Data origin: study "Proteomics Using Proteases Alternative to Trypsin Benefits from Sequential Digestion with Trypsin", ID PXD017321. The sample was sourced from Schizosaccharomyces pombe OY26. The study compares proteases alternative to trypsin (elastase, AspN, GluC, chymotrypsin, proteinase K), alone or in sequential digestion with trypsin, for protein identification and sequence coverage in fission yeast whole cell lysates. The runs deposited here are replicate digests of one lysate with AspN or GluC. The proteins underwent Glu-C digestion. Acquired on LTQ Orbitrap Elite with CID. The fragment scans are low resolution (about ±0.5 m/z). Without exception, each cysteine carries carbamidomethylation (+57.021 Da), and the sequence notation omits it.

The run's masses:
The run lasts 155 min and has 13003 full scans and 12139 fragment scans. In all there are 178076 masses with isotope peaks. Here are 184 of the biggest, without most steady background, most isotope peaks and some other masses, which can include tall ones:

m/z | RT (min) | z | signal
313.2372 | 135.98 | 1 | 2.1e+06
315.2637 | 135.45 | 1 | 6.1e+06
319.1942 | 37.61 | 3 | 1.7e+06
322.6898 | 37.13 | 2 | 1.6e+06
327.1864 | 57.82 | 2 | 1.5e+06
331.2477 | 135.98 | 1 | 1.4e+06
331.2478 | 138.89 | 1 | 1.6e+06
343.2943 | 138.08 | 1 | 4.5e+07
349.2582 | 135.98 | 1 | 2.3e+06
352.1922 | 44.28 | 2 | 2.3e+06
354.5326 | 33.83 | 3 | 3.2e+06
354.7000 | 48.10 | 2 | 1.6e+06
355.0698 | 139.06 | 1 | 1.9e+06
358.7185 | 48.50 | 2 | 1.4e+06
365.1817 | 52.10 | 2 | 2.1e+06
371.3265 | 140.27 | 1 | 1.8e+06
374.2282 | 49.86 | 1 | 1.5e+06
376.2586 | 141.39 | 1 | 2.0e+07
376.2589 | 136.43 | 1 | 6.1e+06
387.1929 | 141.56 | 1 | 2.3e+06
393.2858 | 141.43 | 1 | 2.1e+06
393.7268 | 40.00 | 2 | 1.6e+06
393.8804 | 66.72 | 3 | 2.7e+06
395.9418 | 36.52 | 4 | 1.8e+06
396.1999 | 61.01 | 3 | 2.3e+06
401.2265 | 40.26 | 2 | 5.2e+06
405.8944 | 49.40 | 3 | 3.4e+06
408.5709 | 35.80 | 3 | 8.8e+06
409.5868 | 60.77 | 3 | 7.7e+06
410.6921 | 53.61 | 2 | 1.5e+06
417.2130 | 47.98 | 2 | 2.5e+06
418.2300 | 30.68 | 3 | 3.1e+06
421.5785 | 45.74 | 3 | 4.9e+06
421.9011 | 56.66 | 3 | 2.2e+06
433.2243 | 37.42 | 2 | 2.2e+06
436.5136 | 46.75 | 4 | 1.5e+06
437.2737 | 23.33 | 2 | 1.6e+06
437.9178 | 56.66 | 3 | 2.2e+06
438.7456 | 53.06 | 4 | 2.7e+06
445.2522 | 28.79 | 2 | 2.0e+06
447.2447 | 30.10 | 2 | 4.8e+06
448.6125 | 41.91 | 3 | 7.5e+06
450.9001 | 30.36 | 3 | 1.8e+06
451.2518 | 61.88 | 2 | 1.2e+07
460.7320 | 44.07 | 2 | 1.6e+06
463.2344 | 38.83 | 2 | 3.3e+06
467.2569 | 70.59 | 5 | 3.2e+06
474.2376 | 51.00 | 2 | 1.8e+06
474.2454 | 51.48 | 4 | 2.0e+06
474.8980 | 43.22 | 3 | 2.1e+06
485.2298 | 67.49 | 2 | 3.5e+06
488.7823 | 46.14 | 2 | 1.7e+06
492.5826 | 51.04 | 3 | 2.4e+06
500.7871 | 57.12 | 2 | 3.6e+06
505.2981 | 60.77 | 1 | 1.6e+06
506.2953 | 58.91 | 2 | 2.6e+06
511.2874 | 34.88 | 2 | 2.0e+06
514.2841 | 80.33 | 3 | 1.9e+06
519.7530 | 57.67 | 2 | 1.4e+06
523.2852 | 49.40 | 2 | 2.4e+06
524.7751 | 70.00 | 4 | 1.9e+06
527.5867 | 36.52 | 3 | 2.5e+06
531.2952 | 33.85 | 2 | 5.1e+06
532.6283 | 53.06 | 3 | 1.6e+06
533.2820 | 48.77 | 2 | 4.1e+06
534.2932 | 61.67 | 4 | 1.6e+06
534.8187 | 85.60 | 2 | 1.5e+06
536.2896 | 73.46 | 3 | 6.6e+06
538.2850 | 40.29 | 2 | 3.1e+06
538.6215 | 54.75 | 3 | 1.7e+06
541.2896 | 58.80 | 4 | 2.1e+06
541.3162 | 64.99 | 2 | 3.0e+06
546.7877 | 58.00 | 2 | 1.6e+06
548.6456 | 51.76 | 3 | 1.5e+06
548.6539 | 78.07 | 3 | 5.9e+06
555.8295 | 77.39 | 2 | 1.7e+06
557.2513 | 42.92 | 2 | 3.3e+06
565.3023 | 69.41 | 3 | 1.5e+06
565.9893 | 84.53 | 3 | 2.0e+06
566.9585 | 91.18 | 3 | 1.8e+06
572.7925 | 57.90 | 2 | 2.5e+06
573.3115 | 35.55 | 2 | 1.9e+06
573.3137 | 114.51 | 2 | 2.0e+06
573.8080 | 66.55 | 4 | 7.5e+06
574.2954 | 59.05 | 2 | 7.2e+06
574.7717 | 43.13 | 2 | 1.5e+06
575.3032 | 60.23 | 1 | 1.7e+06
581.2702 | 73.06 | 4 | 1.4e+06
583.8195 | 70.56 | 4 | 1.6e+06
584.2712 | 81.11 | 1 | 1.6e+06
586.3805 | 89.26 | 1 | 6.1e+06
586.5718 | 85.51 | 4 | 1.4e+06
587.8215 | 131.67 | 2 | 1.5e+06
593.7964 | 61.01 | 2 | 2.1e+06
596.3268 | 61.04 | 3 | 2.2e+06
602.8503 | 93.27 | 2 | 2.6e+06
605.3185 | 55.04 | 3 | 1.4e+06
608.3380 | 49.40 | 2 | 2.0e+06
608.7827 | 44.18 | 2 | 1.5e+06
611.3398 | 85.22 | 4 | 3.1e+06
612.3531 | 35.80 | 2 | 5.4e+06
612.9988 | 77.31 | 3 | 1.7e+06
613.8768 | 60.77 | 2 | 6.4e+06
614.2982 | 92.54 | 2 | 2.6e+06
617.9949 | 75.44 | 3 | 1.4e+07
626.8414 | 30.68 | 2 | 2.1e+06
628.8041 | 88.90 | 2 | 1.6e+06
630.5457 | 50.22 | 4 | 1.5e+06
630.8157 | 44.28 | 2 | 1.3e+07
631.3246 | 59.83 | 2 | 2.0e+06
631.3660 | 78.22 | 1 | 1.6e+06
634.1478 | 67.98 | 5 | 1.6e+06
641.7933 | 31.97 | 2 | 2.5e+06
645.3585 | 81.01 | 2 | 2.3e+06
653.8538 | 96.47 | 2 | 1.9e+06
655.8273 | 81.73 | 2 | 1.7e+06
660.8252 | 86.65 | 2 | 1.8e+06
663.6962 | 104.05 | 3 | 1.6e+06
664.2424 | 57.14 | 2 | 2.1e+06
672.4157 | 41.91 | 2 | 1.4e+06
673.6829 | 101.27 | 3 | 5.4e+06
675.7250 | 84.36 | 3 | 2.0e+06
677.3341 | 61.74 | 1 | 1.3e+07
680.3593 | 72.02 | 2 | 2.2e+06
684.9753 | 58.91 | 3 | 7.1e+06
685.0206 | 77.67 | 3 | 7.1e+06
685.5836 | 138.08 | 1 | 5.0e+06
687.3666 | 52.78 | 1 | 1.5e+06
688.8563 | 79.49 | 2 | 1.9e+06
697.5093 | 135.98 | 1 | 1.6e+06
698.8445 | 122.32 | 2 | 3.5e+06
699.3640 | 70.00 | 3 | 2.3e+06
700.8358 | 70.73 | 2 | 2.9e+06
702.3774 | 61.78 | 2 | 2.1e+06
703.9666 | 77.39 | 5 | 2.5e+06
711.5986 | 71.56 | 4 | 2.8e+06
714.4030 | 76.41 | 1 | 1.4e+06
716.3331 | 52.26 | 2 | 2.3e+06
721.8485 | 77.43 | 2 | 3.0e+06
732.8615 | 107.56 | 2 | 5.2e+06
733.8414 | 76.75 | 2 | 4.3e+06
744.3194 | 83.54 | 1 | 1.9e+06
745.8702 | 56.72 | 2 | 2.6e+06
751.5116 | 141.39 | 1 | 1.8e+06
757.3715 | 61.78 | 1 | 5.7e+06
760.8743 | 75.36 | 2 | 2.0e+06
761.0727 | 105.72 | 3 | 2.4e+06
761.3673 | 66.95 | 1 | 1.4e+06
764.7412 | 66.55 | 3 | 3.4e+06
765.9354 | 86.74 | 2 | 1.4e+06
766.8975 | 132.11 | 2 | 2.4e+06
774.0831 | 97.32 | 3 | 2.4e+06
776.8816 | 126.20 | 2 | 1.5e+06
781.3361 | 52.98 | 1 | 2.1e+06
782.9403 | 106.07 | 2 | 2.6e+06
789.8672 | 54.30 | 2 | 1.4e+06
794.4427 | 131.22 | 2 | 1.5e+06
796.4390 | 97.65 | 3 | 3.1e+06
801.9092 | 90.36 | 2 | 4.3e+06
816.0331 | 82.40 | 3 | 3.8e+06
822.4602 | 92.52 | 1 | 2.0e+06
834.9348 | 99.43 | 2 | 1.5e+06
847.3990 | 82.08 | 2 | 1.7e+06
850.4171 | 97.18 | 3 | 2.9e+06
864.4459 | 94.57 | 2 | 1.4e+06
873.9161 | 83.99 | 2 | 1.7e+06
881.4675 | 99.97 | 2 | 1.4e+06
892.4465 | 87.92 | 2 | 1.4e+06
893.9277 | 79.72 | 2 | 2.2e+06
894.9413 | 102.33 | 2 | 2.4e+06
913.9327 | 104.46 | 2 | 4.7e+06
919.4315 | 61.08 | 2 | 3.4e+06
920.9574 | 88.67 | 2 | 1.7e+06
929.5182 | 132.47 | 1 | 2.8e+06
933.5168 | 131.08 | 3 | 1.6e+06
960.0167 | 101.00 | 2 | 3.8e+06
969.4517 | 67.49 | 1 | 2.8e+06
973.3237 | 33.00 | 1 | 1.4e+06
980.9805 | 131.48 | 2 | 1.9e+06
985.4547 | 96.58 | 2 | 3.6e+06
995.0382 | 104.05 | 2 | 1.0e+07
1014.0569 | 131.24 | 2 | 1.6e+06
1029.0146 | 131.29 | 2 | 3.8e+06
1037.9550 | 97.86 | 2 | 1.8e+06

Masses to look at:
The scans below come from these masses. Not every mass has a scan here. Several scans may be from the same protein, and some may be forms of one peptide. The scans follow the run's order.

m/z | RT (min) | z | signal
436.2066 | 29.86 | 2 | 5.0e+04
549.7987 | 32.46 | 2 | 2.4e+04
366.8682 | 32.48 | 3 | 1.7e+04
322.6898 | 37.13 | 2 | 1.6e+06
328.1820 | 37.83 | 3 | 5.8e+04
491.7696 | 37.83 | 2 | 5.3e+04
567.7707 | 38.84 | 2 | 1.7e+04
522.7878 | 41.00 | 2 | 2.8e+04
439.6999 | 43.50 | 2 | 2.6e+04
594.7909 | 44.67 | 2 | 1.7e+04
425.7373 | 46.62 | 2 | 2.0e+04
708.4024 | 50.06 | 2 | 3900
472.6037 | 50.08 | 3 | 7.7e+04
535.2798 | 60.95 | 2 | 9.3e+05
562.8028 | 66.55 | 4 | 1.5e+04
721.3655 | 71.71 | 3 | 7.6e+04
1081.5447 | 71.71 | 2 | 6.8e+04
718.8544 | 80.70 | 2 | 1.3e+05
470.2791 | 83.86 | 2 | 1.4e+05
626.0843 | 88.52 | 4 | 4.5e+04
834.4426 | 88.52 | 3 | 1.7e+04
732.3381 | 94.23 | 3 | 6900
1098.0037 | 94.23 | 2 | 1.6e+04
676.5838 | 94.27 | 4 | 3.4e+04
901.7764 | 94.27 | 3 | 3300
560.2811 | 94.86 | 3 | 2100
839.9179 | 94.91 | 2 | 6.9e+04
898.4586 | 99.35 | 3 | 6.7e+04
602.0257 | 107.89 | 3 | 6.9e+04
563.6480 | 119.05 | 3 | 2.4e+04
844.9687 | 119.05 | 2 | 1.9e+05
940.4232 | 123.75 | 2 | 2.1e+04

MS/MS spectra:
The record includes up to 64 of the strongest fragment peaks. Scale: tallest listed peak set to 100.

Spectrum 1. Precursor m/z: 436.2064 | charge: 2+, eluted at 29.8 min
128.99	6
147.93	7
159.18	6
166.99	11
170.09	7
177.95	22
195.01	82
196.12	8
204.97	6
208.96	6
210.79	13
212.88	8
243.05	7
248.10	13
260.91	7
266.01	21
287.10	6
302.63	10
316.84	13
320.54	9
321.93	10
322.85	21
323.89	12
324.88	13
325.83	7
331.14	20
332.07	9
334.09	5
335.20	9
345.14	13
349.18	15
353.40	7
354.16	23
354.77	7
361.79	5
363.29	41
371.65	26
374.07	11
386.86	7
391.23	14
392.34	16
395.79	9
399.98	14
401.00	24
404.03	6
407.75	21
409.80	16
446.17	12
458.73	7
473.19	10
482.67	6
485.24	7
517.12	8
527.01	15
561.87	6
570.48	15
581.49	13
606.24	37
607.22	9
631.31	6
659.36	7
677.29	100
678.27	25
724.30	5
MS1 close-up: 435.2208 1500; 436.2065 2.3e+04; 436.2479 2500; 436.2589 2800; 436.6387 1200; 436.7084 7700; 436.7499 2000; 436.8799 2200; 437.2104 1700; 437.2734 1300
Annotation: 677.29 [y6], 195.01 [b2], 606.24 [y5], 678.27 [y6 iso1], 407.75 [y7²⁺], 266.01 [b3], 391.23 [y3], 248.10 [b3-H2O], 166.99 [a2], 607.22 [y5 iso1], 335.20 [b4-H2O], 659.36 [y6-H2O], 147.93 [y1], 204.97 [y2], 159.18 [imm. W], 724.30 [b7]
Candidates, best first:
- GHASKWGE	firm

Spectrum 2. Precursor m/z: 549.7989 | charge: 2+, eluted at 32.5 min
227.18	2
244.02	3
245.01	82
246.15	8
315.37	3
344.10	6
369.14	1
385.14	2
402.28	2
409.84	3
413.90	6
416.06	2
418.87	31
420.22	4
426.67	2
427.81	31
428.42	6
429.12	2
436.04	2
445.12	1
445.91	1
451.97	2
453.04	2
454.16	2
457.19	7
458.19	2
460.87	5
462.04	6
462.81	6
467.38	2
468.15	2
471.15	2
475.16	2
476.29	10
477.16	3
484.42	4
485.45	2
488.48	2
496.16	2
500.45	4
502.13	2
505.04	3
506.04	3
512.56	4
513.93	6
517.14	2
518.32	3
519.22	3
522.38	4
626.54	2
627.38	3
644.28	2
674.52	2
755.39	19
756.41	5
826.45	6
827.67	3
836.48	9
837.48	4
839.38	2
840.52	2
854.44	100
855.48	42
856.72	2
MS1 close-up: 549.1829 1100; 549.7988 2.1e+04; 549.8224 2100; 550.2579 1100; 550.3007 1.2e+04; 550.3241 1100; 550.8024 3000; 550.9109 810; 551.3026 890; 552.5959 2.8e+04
Annotation: 854.44 [b8], 245.01 [y2], 427.81 [b8²⁺], 755.39 [b7], 476.29 [b9²⁺], 836.48 [b8-H2O], 344.10 [y3], 826.45 [a8], 756.41 [b7 iso1], 627.38 [b6], 244.02 [b2]
Candidates, best first:
- SRAPQSKVPE	firm

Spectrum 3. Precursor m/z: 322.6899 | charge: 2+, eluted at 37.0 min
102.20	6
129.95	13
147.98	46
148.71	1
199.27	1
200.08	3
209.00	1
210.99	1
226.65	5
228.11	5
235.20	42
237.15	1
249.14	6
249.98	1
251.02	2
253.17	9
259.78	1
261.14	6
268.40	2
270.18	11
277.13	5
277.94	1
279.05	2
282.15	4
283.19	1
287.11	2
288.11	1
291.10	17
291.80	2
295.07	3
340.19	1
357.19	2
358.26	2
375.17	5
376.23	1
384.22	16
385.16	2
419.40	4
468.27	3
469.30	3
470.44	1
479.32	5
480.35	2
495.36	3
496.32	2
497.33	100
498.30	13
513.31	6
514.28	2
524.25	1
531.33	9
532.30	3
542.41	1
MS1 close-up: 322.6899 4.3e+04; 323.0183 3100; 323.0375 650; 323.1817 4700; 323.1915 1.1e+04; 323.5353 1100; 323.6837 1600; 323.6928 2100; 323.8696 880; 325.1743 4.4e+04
Annotation: -
Candidates, best first: not identified

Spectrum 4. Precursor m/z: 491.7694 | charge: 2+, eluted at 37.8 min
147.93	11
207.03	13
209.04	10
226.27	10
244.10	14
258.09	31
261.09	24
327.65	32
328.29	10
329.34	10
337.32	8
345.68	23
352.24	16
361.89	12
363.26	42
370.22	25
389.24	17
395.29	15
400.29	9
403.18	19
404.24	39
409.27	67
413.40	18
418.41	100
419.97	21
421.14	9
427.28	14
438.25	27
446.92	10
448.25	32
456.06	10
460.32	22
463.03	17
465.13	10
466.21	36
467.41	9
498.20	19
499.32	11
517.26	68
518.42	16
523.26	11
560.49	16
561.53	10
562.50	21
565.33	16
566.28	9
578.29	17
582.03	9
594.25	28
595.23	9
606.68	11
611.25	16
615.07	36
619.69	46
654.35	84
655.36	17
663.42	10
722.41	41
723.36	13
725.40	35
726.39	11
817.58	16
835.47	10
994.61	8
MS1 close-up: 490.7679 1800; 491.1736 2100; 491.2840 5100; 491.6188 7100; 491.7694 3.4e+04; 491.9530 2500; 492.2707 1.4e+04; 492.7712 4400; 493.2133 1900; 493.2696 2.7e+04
Annotation: 418.41 [b9²⁺], 654.35 [y6], 517.26 [y5], 363.26 [y7²⁺], 722.41 [b8], 466.21 [b5], 725.40 [y7], 448.25 [y9²⁺ or b5-H2O], 327.65 [y6²⁺], 258.09 [b3], 594.25 [b7], 438.25 [a5], 261.09 [y2], 460.32 [y4], 655.36 [y6 iso1], 389.24 [y3], 518.42 [y5 iso1], 723.36 [b8 iso1], 523.26 [b6], 726.39 [y7 iso1], 147.93 [y1], 835.47 [b9], 595.23 [b7 iso1], 467.41 [b5 iso1]
Candidates, best first:
- SGIAHGAKLE	firm

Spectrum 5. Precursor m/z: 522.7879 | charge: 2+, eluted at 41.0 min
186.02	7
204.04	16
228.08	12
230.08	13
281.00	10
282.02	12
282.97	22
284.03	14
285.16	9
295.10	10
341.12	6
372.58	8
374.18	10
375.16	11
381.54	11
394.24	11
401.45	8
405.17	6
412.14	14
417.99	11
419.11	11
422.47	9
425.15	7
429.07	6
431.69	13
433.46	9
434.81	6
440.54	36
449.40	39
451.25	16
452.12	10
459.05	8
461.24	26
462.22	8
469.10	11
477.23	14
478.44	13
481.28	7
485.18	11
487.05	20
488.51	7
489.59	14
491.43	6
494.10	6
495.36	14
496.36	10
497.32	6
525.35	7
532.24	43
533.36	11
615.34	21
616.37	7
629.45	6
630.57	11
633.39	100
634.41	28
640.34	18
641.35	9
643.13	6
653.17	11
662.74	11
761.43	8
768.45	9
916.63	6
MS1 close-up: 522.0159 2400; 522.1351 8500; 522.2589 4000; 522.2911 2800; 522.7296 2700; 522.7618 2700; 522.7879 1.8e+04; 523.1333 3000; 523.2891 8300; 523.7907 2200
Annotation: 633.39 [y7], 532.24 [y6], 634.41 [y7 iso1], 461.24 [y5], 204.04 [y2], 412.14 [b4], 284.03 [b3], 431.69 [y9²⁺], 394.24 [b4-H2O], 533.36 [y6 iso1], 485.18 [a5], 653.17 [b7-H2O], 374.18 [y4], 761.43 [y8], 462.22 [y5 iso1], 186.02 [y2-H2O]
Candidates, best first:
- [-17.0265]-QATKTASGLGK	firm

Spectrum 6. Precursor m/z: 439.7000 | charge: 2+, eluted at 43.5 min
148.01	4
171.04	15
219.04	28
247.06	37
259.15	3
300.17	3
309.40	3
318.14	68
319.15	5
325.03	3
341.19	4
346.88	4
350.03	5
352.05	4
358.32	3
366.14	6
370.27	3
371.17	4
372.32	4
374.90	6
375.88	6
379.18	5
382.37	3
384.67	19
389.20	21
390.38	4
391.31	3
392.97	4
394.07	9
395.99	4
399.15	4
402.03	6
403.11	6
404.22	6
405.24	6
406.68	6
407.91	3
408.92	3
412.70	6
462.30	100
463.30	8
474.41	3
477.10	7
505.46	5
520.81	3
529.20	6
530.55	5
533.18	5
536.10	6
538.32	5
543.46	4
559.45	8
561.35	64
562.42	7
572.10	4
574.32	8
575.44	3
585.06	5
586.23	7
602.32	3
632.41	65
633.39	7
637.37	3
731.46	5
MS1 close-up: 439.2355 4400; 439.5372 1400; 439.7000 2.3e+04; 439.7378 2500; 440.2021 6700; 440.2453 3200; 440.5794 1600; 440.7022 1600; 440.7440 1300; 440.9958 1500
Annotation: 462.30 [y4], 318.14 [b3], 632.41 [y6], 561.35 [y5], 247.06 [b2], 219.04 [a2], 389.20 [a4], 463.30 [y4 iso1], 562.42 [y5 iso1], 633.39 [y6 iso1], 405.24 [y3], 731.46 [b7], 148.01 [y1], 602.32 [b6], 259.15 [y2-H2O], 300.17 [b3-H2O]
Candidates, best first:
- DMAVGKEE	firm

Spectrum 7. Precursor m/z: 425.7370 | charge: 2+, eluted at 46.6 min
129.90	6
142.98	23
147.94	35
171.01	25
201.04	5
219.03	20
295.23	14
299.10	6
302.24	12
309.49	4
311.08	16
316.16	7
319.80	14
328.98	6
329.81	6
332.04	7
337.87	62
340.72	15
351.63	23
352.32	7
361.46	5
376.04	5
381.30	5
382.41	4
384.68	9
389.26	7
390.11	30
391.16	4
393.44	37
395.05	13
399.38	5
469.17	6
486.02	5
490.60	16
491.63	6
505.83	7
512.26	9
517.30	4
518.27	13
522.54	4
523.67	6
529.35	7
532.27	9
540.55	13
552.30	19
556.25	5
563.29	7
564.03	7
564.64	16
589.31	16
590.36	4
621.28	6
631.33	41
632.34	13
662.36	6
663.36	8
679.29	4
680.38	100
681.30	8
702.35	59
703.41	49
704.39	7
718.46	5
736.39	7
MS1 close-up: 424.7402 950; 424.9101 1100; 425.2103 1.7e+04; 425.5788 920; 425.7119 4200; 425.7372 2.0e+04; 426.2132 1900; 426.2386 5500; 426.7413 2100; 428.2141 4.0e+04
Annotation: 680.38 [y5], 147.94 [y1], 390.11 [y6²⁺], 171.01 [b2], 142.98 [a2], 552.30 [y4], 311.08 [y2], 340.72 [y5²⁺], 681.30 [y5 iso1], 663.36 [y5-NH3], 662.36 [y5-H2O], 299.10 [b3]
Candidates, best first:
- AVQKLYE	tentative
- AVKKEFE	speculative
Another sequence also explains some of the peaks.

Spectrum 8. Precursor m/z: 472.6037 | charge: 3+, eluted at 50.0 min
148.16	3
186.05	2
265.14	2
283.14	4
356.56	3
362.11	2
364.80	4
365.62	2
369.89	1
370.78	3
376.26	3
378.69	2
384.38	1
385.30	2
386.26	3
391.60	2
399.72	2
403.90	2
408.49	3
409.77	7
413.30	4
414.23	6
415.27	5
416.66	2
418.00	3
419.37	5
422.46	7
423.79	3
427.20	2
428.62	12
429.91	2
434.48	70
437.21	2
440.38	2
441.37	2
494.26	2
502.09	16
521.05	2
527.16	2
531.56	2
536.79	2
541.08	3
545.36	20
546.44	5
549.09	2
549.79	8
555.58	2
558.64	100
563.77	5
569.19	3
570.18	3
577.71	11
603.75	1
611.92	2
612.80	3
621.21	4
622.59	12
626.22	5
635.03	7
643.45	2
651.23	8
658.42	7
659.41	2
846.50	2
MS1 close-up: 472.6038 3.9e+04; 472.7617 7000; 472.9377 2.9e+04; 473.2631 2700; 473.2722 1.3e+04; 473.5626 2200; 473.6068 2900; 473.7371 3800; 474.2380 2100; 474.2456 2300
Annotation: 558.64 [y10²⁺], 434.48 [y12³⁺], 545.36 [y5], 502.09 [y9²⁺], 428.62 [y12-H2O³⁺ or y12-NH3³⁺], 622.59 [y11²⁺], 549.79 [b10²⁺ or y10-NH3²⁺], 635.03 [b12²⁺], 658.42 [y6], 414.23 [b4], 546.44 [y5 iso1], 283.14 [b3-H2O], 148.16 [y1], 846.50 [y8], 659.41 [y6 iso1]
Candidates, best first:
- DGKIRSTIARGIE	firm

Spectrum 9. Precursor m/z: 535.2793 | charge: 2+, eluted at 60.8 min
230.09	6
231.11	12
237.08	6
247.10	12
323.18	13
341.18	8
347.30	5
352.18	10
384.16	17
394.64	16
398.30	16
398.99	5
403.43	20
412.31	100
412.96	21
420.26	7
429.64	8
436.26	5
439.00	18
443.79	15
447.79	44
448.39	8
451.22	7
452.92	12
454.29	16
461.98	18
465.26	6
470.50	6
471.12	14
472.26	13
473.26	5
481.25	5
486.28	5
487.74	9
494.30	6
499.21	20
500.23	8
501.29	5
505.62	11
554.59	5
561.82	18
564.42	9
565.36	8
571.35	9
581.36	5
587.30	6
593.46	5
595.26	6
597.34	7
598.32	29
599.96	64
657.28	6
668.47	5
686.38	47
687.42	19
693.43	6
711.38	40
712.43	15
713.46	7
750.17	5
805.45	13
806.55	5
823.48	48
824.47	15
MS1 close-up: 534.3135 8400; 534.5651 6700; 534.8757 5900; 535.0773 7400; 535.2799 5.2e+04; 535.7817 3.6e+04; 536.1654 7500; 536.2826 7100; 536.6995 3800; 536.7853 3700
Annotation: 412.31 [b7²⁺], 823.48 [b7], 686.38 [b6], 711.38 [y6], 598.32 [y5], 499.21 [y4], 687.42 [b6 iso1], 461.98 [b8²⁺ or y8-H2O²⁺], 384.16 [y3], 454.29 [b4-H2O], 824.47 [b7 iso1], 712.43 [y6 iso1], 805.45 [b7-H2O], 231.11 [b2], 247.10 [y2], 571.35 [b5], 500.23 [y4 iso1], 341.18 [b3-H2O], 420.26 [y7²⁺], 693.43 [y6-H2O], 481.25 [y4-H2O]
Candidates, best first:
- [+42.0106]-STKLVDHVE	firm

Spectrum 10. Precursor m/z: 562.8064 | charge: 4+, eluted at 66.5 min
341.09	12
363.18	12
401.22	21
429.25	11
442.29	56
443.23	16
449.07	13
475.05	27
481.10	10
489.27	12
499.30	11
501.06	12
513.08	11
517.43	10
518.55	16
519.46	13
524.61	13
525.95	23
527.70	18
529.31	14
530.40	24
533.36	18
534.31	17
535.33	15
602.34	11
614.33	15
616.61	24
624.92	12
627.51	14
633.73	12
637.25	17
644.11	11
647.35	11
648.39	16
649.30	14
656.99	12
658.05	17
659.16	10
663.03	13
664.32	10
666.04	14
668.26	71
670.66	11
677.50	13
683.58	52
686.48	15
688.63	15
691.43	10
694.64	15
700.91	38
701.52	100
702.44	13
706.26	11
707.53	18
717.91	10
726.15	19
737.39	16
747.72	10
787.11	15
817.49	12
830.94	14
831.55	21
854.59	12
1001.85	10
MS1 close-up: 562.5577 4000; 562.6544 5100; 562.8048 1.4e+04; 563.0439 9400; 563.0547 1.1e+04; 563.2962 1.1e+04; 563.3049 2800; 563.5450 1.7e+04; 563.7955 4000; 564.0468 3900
Annotation: -
Candidates, best first: no peptide assigned

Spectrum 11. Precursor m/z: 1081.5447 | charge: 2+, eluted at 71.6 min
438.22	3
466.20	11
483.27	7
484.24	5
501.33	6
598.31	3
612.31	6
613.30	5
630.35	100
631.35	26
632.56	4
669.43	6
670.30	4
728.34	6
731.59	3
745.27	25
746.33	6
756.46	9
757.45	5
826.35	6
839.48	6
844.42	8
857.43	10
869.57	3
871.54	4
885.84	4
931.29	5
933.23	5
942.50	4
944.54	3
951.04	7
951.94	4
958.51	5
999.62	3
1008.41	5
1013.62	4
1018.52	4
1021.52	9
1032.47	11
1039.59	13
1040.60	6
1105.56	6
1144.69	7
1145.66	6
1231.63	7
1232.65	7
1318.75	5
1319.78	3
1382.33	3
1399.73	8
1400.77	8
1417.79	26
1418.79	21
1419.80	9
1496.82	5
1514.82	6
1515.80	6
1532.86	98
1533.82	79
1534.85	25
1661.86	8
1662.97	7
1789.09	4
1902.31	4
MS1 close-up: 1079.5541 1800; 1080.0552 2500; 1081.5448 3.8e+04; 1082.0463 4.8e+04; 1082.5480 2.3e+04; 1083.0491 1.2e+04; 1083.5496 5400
Annotation: 630.35 [y6], 1532.86 [b16], 1533.82 [b16 iso1], 631.35 [y6 iso1], 1417.79 [b15], 745.27 [y7], 1418.79 [b15 iso1], 1039.59 [b11-H2O], 857.43 [b9], 756.46 [b8], 1661.86 [y17], 844.42 [y8], 1399.73 [b15-H2O], 1231.63 [b13], 1144.69 [b12], 483.27 [b5-H2O], 1662.97 [y17 iso1], 1232.65 [b13 iso1], 951.04 [b20²⁺], 839.48 [b9-H2O], 612.31 [y6-H2O], 1514.82 [b16-H2O], 746.33 [y7 iso1], 669.43 [b7], 501.33 [b5], 826.35 [y8-H2O], 1105.56 [y11], 1145.66 [b12 iso1], 958.51 [b10], 1318.75 [b14], 757.45 [b8 iso1], 1018.52 [y10], 1319.78 [b14 iso1], 598.31 [b6]
Candidates, best first:
- ISTKAPASTTVSSSVDPGTINE	firm

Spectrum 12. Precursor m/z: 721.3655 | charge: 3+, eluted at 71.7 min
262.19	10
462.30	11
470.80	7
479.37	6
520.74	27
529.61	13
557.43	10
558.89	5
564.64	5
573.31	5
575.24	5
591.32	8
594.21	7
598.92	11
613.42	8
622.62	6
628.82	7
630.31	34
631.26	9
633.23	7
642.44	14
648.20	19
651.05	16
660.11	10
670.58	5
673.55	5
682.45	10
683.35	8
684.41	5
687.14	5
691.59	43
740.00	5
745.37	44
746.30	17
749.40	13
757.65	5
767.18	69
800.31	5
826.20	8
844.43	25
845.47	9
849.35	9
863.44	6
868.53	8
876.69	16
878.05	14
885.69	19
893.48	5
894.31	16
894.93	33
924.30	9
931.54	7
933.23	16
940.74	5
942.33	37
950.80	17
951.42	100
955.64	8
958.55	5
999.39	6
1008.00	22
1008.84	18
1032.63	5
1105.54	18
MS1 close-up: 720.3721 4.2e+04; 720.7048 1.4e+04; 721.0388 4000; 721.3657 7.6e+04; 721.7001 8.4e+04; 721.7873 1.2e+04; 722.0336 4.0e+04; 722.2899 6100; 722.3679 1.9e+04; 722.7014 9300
Same neutral mass as scan 11, at another charge and at about the same time. Shared peaks include scan 11's b10, b20²⁺, y6, y7, y8 and y11.
Annotation: 951.42 [b20²⁺], 767.18 [b16²⁺], 745.37 [y7], 630.31 [y6], 894.93 [b19²⁺], 844.43 [y8], 1008.00 [b21²⁺], 885.69 [b19-H2O²⁺], 1105.54 [y11], 746.30 [y7 iso1], 651.05 [b14-H2O²⁺], 529.61 [b11²⁺], 660.11 [b14²⁺], 262.19 [y2], 845.47 [y8 iso1], 631.26 [y6 iso1], 931.54 [y9], 958.55 [b10]
Candidates, best first:
- ISTKAPASTTVSSSVDPGTINE	good

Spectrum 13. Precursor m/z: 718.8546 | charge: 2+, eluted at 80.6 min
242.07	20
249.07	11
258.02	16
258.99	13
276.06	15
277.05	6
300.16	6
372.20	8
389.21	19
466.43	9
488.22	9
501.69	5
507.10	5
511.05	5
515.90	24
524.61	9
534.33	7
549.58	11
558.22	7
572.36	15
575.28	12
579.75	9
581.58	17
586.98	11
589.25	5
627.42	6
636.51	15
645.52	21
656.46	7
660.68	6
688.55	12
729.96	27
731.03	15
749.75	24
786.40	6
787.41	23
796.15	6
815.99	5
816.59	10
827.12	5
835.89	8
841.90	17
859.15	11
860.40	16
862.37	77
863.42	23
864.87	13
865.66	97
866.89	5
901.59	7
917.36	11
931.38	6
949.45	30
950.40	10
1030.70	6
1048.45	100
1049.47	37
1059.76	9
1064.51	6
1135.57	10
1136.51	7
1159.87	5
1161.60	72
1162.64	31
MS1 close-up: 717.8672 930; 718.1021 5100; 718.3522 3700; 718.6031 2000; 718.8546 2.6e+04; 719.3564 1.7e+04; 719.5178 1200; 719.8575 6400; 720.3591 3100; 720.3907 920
Annotation: 1048.45 [b9], 862.37 [b7], 1161.60 [b10], 1049.47 [b9 iso1], 1162.64 [b10 iso1], 949.45 [b8], 863.42 [b7 iso1], 645.52 [y11²⁺ or b11²⁺], 389.21 [y3], 636.51 [y11-H2O²⁺ or b11-H2O²⁺], 276.06 [y2], 575.28 [y5], 950.40 [b8 iso1], 816.59 [y7], 488.22 [y4], 372.20 [y3-NH3], 534.33 [b4], 558.22 [y5-NH3], 931.38 [b8-H2O]
Candidates, best first:
- FDRDSQLSVLQE	firm

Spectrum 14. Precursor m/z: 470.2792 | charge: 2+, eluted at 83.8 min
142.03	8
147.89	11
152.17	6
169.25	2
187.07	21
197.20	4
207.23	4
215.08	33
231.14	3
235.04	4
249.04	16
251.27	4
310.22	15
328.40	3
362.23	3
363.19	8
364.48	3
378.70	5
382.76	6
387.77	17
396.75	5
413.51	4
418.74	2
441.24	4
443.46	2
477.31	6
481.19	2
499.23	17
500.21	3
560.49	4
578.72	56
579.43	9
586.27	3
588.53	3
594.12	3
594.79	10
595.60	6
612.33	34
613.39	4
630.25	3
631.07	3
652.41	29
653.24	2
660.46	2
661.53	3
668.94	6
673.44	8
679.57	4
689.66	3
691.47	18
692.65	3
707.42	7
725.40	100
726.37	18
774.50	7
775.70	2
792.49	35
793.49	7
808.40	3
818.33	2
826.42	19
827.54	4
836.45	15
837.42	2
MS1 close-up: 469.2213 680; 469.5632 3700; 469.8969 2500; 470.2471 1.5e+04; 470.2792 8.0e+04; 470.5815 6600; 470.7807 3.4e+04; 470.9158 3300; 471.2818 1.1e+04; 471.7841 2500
Annotation: 725.40 [y6], 792.49 [b7], 612.33 [y5], 215.08 [b2], 187.07 [a2], 826.42 [y7], 726.37 [y6 iso1], 691.47 [b6], 499.23 [y4], 249.04 [y2], 310.22 [b3-H2O], 363.19 [y6²⁺], 673.44 [b6-H2O], 793.49 [b7 iso1], 774.50 [b7-H2O], 707.42 [y6-H2O], 197.20 [b2-H2O], 613.39 [y5 iso1], 441.24 [b4], 827.54 [y7 iso1], 808.40 [y7-H2O], 500.21 [y4 iso1], 692.65 [b6 iso1], 362.23 [y3], 231.14 [y2-H2O], 481.19 [y4-H2O]
Candidates, best first:
- LTILHITE	firm

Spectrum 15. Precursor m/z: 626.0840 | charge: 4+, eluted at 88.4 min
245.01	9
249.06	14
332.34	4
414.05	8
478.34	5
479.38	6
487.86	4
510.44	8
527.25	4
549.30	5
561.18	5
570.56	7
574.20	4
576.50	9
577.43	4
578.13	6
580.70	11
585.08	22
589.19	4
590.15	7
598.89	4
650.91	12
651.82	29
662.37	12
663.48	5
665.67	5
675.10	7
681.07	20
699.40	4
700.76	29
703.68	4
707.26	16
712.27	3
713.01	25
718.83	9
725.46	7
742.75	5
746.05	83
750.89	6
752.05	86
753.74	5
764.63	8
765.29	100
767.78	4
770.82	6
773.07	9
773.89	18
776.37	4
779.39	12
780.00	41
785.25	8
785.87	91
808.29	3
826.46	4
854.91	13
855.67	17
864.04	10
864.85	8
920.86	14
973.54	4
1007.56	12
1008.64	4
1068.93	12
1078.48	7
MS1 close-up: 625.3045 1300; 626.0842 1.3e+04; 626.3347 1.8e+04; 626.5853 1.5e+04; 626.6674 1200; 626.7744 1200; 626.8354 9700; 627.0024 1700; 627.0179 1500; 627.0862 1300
Annotation: 765.29 [b14²⁺], 785.87 [b22³⁺], 752.05 [b21³⁺], 651.82 [b18³⁺], 700.76 [b13²⁺], 681.07 [b19³⁺], 249.06 [y2], 920.86 [b17²⁺], 854.91 [b16-H2O²⁺], 650.91 [b12²⁺], 662.37 [y6], 864.04 [b16²⁺], 718.83 [b20³⁺], 576.50 [b16³⁺], 510.44 [b14³⁺], 663.48 [y6 iso1], 549.30 [y5]
Candidates, best first:
- IGGKRHGNLGYFVEPTILSNVTE	firm

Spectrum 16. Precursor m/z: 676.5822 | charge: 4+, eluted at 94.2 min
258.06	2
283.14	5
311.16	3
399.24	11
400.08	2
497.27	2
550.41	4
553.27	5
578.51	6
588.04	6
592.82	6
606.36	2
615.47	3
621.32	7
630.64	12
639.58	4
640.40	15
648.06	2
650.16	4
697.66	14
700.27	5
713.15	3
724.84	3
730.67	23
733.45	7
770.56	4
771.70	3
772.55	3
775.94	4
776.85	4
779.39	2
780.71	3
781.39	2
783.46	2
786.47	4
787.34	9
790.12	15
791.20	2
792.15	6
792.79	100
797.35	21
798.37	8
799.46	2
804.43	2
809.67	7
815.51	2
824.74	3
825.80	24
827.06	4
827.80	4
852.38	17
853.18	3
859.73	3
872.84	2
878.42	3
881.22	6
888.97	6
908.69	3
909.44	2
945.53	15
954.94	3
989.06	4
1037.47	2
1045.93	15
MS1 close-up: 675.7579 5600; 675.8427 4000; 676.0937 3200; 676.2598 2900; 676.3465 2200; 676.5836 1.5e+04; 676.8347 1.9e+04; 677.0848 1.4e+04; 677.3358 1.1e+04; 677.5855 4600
Annotation: 792.79 [y19³⁺], 825.80 [y20³⁺], 730.67 [y18³⁺], 797.35 [y7], 1045.93 [y17²⁺], 697.66 [y17³⁺], 399.24 [y7²⁺], 798.37 [y7 iso1], 553.27 [y5], 700.27 [y6], 827.06 [y14²⁺], 311.16 [b4-H2O], 497.27 [b5-H2O], 779.39 [y7-H2O]
Candidates, best first:
- AGTVWVNCYNLLHHQIPFGGYKE	firm

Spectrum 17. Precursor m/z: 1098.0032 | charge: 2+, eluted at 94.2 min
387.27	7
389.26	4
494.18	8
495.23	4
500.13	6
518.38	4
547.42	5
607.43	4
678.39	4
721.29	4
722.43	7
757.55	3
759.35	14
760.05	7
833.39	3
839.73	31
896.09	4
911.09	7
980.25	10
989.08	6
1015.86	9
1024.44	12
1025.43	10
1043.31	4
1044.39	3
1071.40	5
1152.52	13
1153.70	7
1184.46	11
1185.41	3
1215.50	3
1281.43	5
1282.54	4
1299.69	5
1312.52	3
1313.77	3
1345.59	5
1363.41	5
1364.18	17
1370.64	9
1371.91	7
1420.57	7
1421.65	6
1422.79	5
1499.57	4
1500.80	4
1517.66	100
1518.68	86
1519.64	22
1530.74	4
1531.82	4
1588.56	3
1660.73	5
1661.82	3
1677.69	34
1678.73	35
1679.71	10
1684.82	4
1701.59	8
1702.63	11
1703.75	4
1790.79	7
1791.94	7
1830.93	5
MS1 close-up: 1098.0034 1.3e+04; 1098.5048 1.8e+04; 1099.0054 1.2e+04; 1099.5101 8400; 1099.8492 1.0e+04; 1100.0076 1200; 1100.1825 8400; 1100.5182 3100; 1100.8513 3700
Annotation: 1517.66 [y14], 1518.68 [y14 iso1], 1678.73 [y15 iso1], 1677.69 [y15], 839.73 [y15²⁺], 759.35 [y14²⁺], 1152.52 [y10], 1024.44 [b19²⁺], 980.25 [y8], 1015.86 [b19-NH3²⁺ or b19-H2O²⁺], 494.18 [y4], 1701.59 [b16], 1420.57 [y13], 1790.79 [y16], 1153.70 [y10 iso1], 1791.94 [y16 iso1], 722.43 [y6], 500.13 [b5-H2O], 1421.65 [y13 iso1], 1660.73 [y15-NH3], 1345.59 [y12-H2O], 1499.57 [y14-H2O], 607.43 [y5], 1043.31 [b10], 896.09 [y16²⁺], 1044.39 [b10 iso1], 833.39 [y7-H2O], 1215.50 [b12], 1661.82 [y15-NH3 iso1], 1588.56 [b15]
Candidates, best first:
- SMSVICPGPNATEEDIKFAE	firm

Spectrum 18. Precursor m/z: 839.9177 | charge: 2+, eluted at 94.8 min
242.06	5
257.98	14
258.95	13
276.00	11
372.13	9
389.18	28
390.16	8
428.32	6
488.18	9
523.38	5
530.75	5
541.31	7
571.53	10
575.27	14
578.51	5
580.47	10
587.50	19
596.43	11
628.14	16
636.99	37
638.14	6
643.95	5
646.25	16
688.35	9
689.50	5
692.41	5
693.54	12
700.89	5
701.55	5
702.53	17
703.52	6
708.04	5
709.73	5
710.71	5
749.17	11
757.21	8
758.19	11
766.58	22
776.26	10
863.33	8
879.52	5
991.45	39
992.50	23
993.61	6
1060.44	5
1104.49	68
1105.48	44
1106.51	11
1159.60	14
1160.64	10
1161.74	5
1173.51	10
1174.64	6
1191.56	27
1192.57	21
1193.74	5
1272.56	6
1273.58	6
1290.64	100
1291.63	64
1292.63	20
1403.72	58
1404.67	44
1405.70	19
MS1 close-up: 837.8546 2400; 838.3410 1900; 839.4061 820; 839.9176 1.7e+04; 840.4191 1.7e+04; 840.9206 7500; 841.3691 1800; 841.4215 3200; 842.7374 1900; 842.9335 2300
Compared with scan 13, the neutral mass is about 242.13 Da heavier. Recurring here: that scan's y2, y3, y4 and y5. Moved by the same mass: that scan's b4 to 776.26 (b6 here), b7 to 1104.49 (b9 here), b8 to 1191.56 (b10 here), b9 to 1290.64 (b11 here), b10 to 1403.72 (b12 here).
Annotation: 1290.64 [b11], 1104.49 [b9], 1291.63 [b11 iso1], 1403.72 [b12], 1105.48 [b9 iso1], 1404.67 [b12 iso1], 991.45 [b8], 389.18 [y3], 1191.56 [b10], 992.50 [b8 iso1], 766.58 [b13²⁺], 1192.57 [b10 iso1], 702.53 [b12²⁺], 575.27 [y5], 596.43 [b10²⁺], 276.00 [y2], 776.26 [b6], 1173.51 [b10-H2O], 488.18 [y4], 688.35 [y6], 372.13 [y3-NH3 or b3-H2O], 390.16 [b3], 863.33 [b7]
Candidates, best first:
- LEFDRDSQLSVLQE	firm

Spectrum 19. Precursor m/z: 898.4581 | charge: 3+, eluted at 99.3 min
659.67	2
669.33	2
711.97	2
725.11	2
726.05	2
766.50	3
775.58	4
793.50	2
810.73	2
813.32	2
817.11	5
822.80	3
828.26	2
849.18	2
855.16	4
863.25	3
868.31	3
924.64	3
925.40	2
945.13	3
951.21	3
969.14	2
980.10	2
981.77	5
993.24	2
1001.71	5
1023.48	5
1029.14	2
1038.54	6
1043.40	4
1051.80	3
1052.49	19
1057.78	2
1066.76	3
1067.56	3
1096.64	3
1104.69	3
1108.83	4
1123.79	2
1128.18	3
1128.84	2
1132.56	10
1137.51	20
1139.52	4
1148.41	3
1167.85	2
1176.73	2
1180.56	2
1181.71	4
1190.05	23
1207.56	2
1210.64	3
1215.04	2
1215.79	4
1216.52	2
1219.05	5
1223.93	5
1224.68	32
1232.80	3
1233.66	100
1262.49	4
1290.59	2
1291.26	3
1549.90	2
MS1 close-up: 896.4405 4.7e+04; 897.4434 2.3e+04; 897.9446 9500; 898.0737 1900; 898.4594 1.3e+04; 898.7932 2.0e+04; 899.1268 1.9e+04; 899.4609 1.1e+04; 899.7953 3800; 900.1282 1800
Annotation: 1190.05 [b22²⁺], 1137.51 [y21²⁺], 1052.49 [b10-H2O or y19²⁺], 1132.56 [b21²⁺], 1001.71 [y18²⁺], 1096.64 [y10], 924.64 [b17²⁺], 1066.76 [b20²⁺]
Candidates, best first:
- LGSYGLTNYTQTKAVHINLGMDSPI	firm

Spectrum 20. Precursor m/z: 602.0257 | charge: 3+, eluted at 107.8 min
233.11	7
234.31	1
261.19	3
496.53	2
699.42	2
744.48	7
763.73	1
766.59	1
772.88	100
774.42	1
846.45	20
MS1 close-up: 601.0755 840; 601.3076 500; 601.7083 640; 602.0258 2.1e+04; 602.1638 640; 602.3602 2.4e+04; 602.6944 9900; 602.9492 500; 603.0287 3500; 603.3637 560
Annotation: 772.88 [y14²⁺], 846.45 [y15²⁺], 233.11 [a2], 261.19 [b2]
Candidates, best first:
- IFGPVLAVIKFKTIEE	tentative

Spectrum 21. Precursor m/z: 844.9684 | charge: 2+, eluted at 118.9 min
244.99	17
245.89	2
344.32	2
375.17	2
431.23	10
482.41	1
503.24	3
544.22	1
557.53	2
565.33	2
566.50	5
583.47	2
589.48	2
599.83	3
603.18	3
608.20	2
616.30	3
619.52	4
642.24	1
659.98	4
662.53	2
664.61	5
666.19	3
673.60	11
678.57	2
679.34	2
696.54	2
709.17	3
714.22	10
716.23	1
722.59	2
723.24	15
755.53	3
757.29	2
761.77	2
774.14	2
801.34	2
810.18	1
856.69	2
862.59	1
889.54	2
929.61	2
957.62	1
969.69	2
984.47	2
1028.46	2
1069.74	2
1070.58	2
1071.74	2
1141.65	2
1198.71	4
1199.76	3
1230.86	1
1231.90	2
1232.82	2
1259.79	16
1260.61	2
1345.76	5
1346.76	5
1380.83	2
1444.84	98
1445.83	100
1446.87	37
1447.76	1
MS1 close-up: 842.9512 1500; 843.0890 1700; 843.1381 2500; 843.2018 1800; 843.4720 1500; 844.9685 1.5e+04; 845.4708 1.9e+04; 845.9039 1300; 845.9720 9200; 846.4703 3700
Annotation: 1445.83 [b13 iso1], 1444.84 [b13], 244.99 [y2], 723.24 [b13²⁺], 673.60 [b12²⁺], 714.22 [b13-H2O²⁺ or b13-NH3²⁺], 1345.76 [b12], 1346.76 [b12 iso1], 1198.71 [b11], 619.52 [y5], 1199.76 [b11 iso1], 599.83 [b11²⁺], 1070.58 [b10], 969.69 [b9], 1071.74 [b10 iso1]
Candidates, best first:
- LTPLSALCLTKFVPE	firm

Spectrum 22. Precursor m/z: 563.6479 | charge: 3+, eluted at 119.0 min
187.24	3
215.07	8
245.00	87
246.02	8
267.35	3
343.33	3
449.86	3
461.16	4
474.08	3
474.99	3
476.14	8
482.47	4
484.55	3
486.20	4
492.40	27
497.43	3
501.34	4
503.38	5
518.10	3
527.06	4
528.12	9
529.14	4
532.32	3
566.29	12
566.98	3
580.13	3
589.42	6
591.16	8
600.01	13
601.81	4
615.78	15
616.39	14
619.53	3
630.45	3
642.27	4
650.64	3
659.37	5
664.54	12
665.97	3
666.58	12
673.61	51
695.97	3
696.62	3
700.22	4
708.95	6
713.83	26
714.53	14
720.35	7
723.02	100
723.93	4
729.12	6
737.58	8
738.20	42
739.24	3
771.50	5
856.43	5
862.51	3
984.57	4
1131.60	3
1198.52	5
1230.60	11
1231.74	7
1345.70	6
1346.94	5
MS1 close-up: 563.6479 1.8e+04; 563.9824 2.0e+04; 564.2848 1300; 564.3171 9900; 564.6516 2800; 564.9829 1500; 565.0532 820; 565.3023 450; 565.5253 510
The same neutral mass as scan 21, in a different charge state and at about the same time. Recurring here: scan 21's b11, b11²⁺, b12, b12²⁺, b13²⁺ and y2.
Annotation: 723.02 [b13²⁺], 245.00 [y2], 673.61 [b12²⁺], 738.20 [y13²⁺], 713.83 [b13-H2O²⁺], 600.01 [b11²⁺], 566.29 [b6-NH3], 664.54 [b12-H2O²⁺], 215.07 [b2], 476.14 [b9-H2O²⁺], 591.16 [b11-H2O²⁺ or b11-NH3²⁺], 720.35 [y6], 589.42 [y10²⁺], 1345.70 [b12], 1198.52 [b11], 771.50 [b14²⁺], 856.43 [b8], 187.24 [a2], 497.43 [y8²⁺]
Candidates, best first:
- LTPLSALCLTKFVPE	firm

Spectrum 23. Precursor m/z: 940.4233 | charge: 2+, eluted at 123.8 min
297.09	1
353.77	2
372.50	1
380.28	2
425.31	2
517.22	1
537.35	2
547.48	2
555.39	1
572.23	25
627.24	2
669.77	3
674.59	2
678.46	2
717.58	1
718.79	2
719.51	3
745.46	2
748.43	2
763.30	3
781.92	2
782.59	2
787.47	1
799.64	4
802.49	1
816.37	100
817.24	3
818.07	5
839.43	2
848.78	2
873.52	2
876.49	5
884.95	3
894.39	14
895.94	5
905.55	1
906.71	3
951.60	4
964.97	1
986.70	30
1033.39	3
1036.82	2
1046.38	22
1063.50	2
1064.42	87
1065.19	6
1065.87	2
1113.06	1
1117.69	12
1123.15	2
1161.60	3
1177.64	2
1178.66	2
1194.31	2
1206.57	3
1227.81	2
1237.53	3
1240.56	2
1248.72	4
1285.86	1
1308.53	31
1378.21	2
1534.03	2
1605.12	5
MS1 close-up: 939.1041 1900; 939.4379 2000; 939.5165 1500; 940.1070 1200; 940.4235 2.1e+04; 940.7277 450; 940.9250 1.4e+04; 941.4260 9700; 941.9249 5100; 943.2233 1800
Annotation: 816.37 [y7], 1064.42 [b11], 1308.53 [b13], 986.70 [y9], 572.23 [y5], 1046.38 [b11-H2O], 894.39 [b9], 1117.69 [y10], 876.49 [b9-H2O], 1248.72 [y11], 951.60 [b10], 763.30 [b8], 817.24 [y7 iso1], 1161.60 [b12], 719.51 [y6], 745.46 [b8-H2O]
Candidates, best first:
- AMTDGGVMMGIPFPQAQE	firm

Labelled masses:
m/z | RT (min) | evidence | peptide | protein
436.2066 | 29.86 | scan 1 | GHASKWGE | def1
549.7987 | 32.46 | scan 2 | SRAPQSKVPE | def1
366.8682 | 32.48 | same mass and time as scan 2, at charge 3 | SRAPQSKVPE | def1
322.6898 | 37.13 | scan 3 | unknown | -
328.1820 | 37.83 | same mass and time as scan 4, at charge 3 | SGIAHGAKLE | SPAC9E9.09c
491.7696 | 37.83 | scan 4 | SGIAHGAKLE | SPAC9E9.09c
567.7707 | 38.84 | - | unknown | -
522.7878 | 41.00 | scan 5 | [-17.0265]-QATKTASGLGK | pro3
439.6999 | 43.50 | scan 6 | DMAVGKEE | SPAC9E9.09c
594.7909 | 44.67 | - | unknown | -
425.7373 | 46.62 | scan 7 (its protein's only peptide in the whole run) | AVQKLYE (uncertain) | SPAC5H10.10, if the peptide is right (rests on one peptide)
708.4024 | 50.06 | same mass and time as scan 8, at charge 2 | DGKIRSTIARGIE | pro3
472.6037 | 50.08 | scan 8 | DGKIRSTIARGIE | pro3
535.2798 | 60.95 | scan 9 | [+42.0106]-STKLVDHVE | SPAC9E9.09c
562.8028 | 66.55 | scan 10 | unknown | -
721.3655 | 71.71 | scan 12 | ISTKAPASTTVSSSVDPGTINE | def1
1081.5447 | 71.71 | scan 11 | ISTKAPASTTVSSSVDPGTINE | def1
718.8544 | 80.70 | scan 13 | FDRDSQLSVLQE | def1
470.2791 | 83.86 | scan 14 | LTILHITE | def1
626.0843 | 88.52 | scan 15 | IGGKRHGNLGYFVEPTILSNVTE | SPAC9E9.09c
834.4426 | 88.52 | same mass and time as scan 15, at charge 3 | IGGKRHGNLGYFVEPTILSNVTE | SPAC9E9.09c
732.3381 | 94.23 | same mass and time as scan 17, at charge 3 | SMSVICPGPNATEEDIKFAE | pro3
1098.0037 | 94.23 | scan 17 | SMSVICPGPNATEEDIKFAE | pro3
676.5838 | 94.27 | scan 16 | AGTVWVNCYNLLHHQIPFGGYKE | SPAC9E9.09c
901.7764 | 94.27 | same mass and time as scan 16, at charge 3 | AGTVWVNCYNLLHHQIPFGGYKE | SPAC9E9.09c
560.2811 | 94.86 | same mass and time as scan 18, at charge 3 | LEFDRDSQLSVLQE | def1
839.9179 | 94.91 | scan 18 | LEFDRDSQLSVLQE | def1
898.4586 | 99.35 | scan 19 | LGSYGLTNYTQTKAVHINLGMDSPI | SPAC9E9.09c
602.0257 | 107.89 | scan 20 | IFGPVLAVIKFKTIEE (uncertain) | SPAC9E9.09c, if the peptide is right
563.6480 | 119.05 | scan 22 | LTPLSALCLTKFVPE | SPAC9E9.09c
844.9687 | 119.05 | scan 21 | LTPLSALCLTKFVPE | SPAC9E9.09c
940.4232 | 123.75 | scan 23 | AMTDGGVMMGIPFPQAQE | pro3

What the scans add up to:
- Scans 1, 2, 11, 12, 13, 14 and 18: 6 peptides of RNA polymerase II degradation factor 1 (def1, O43024). These scans cover residues 74-87, 110-125, 206-227 and 505-514 of its 963 residues.
- Scans 4, 6, 9, 15, 16, 19, 21 and 22: 7 peptides of Putative aldehyde dehydrogenase-like protein C9E9.09c (SPAC9E9.09c, O14293). These scans cover residues 2-10, 198-212, 361-401, 450-472 and 479-503 of its 503 residues. Scan 20 may belong here too.
- Scans 5, 8, 17 and 23: 4 peptides of Pyrroline-5-carboxylate reductase (pro3, Q9P7Y7). These scans cover residues 144-163, 200-217 and 259-282 of its 282 residues.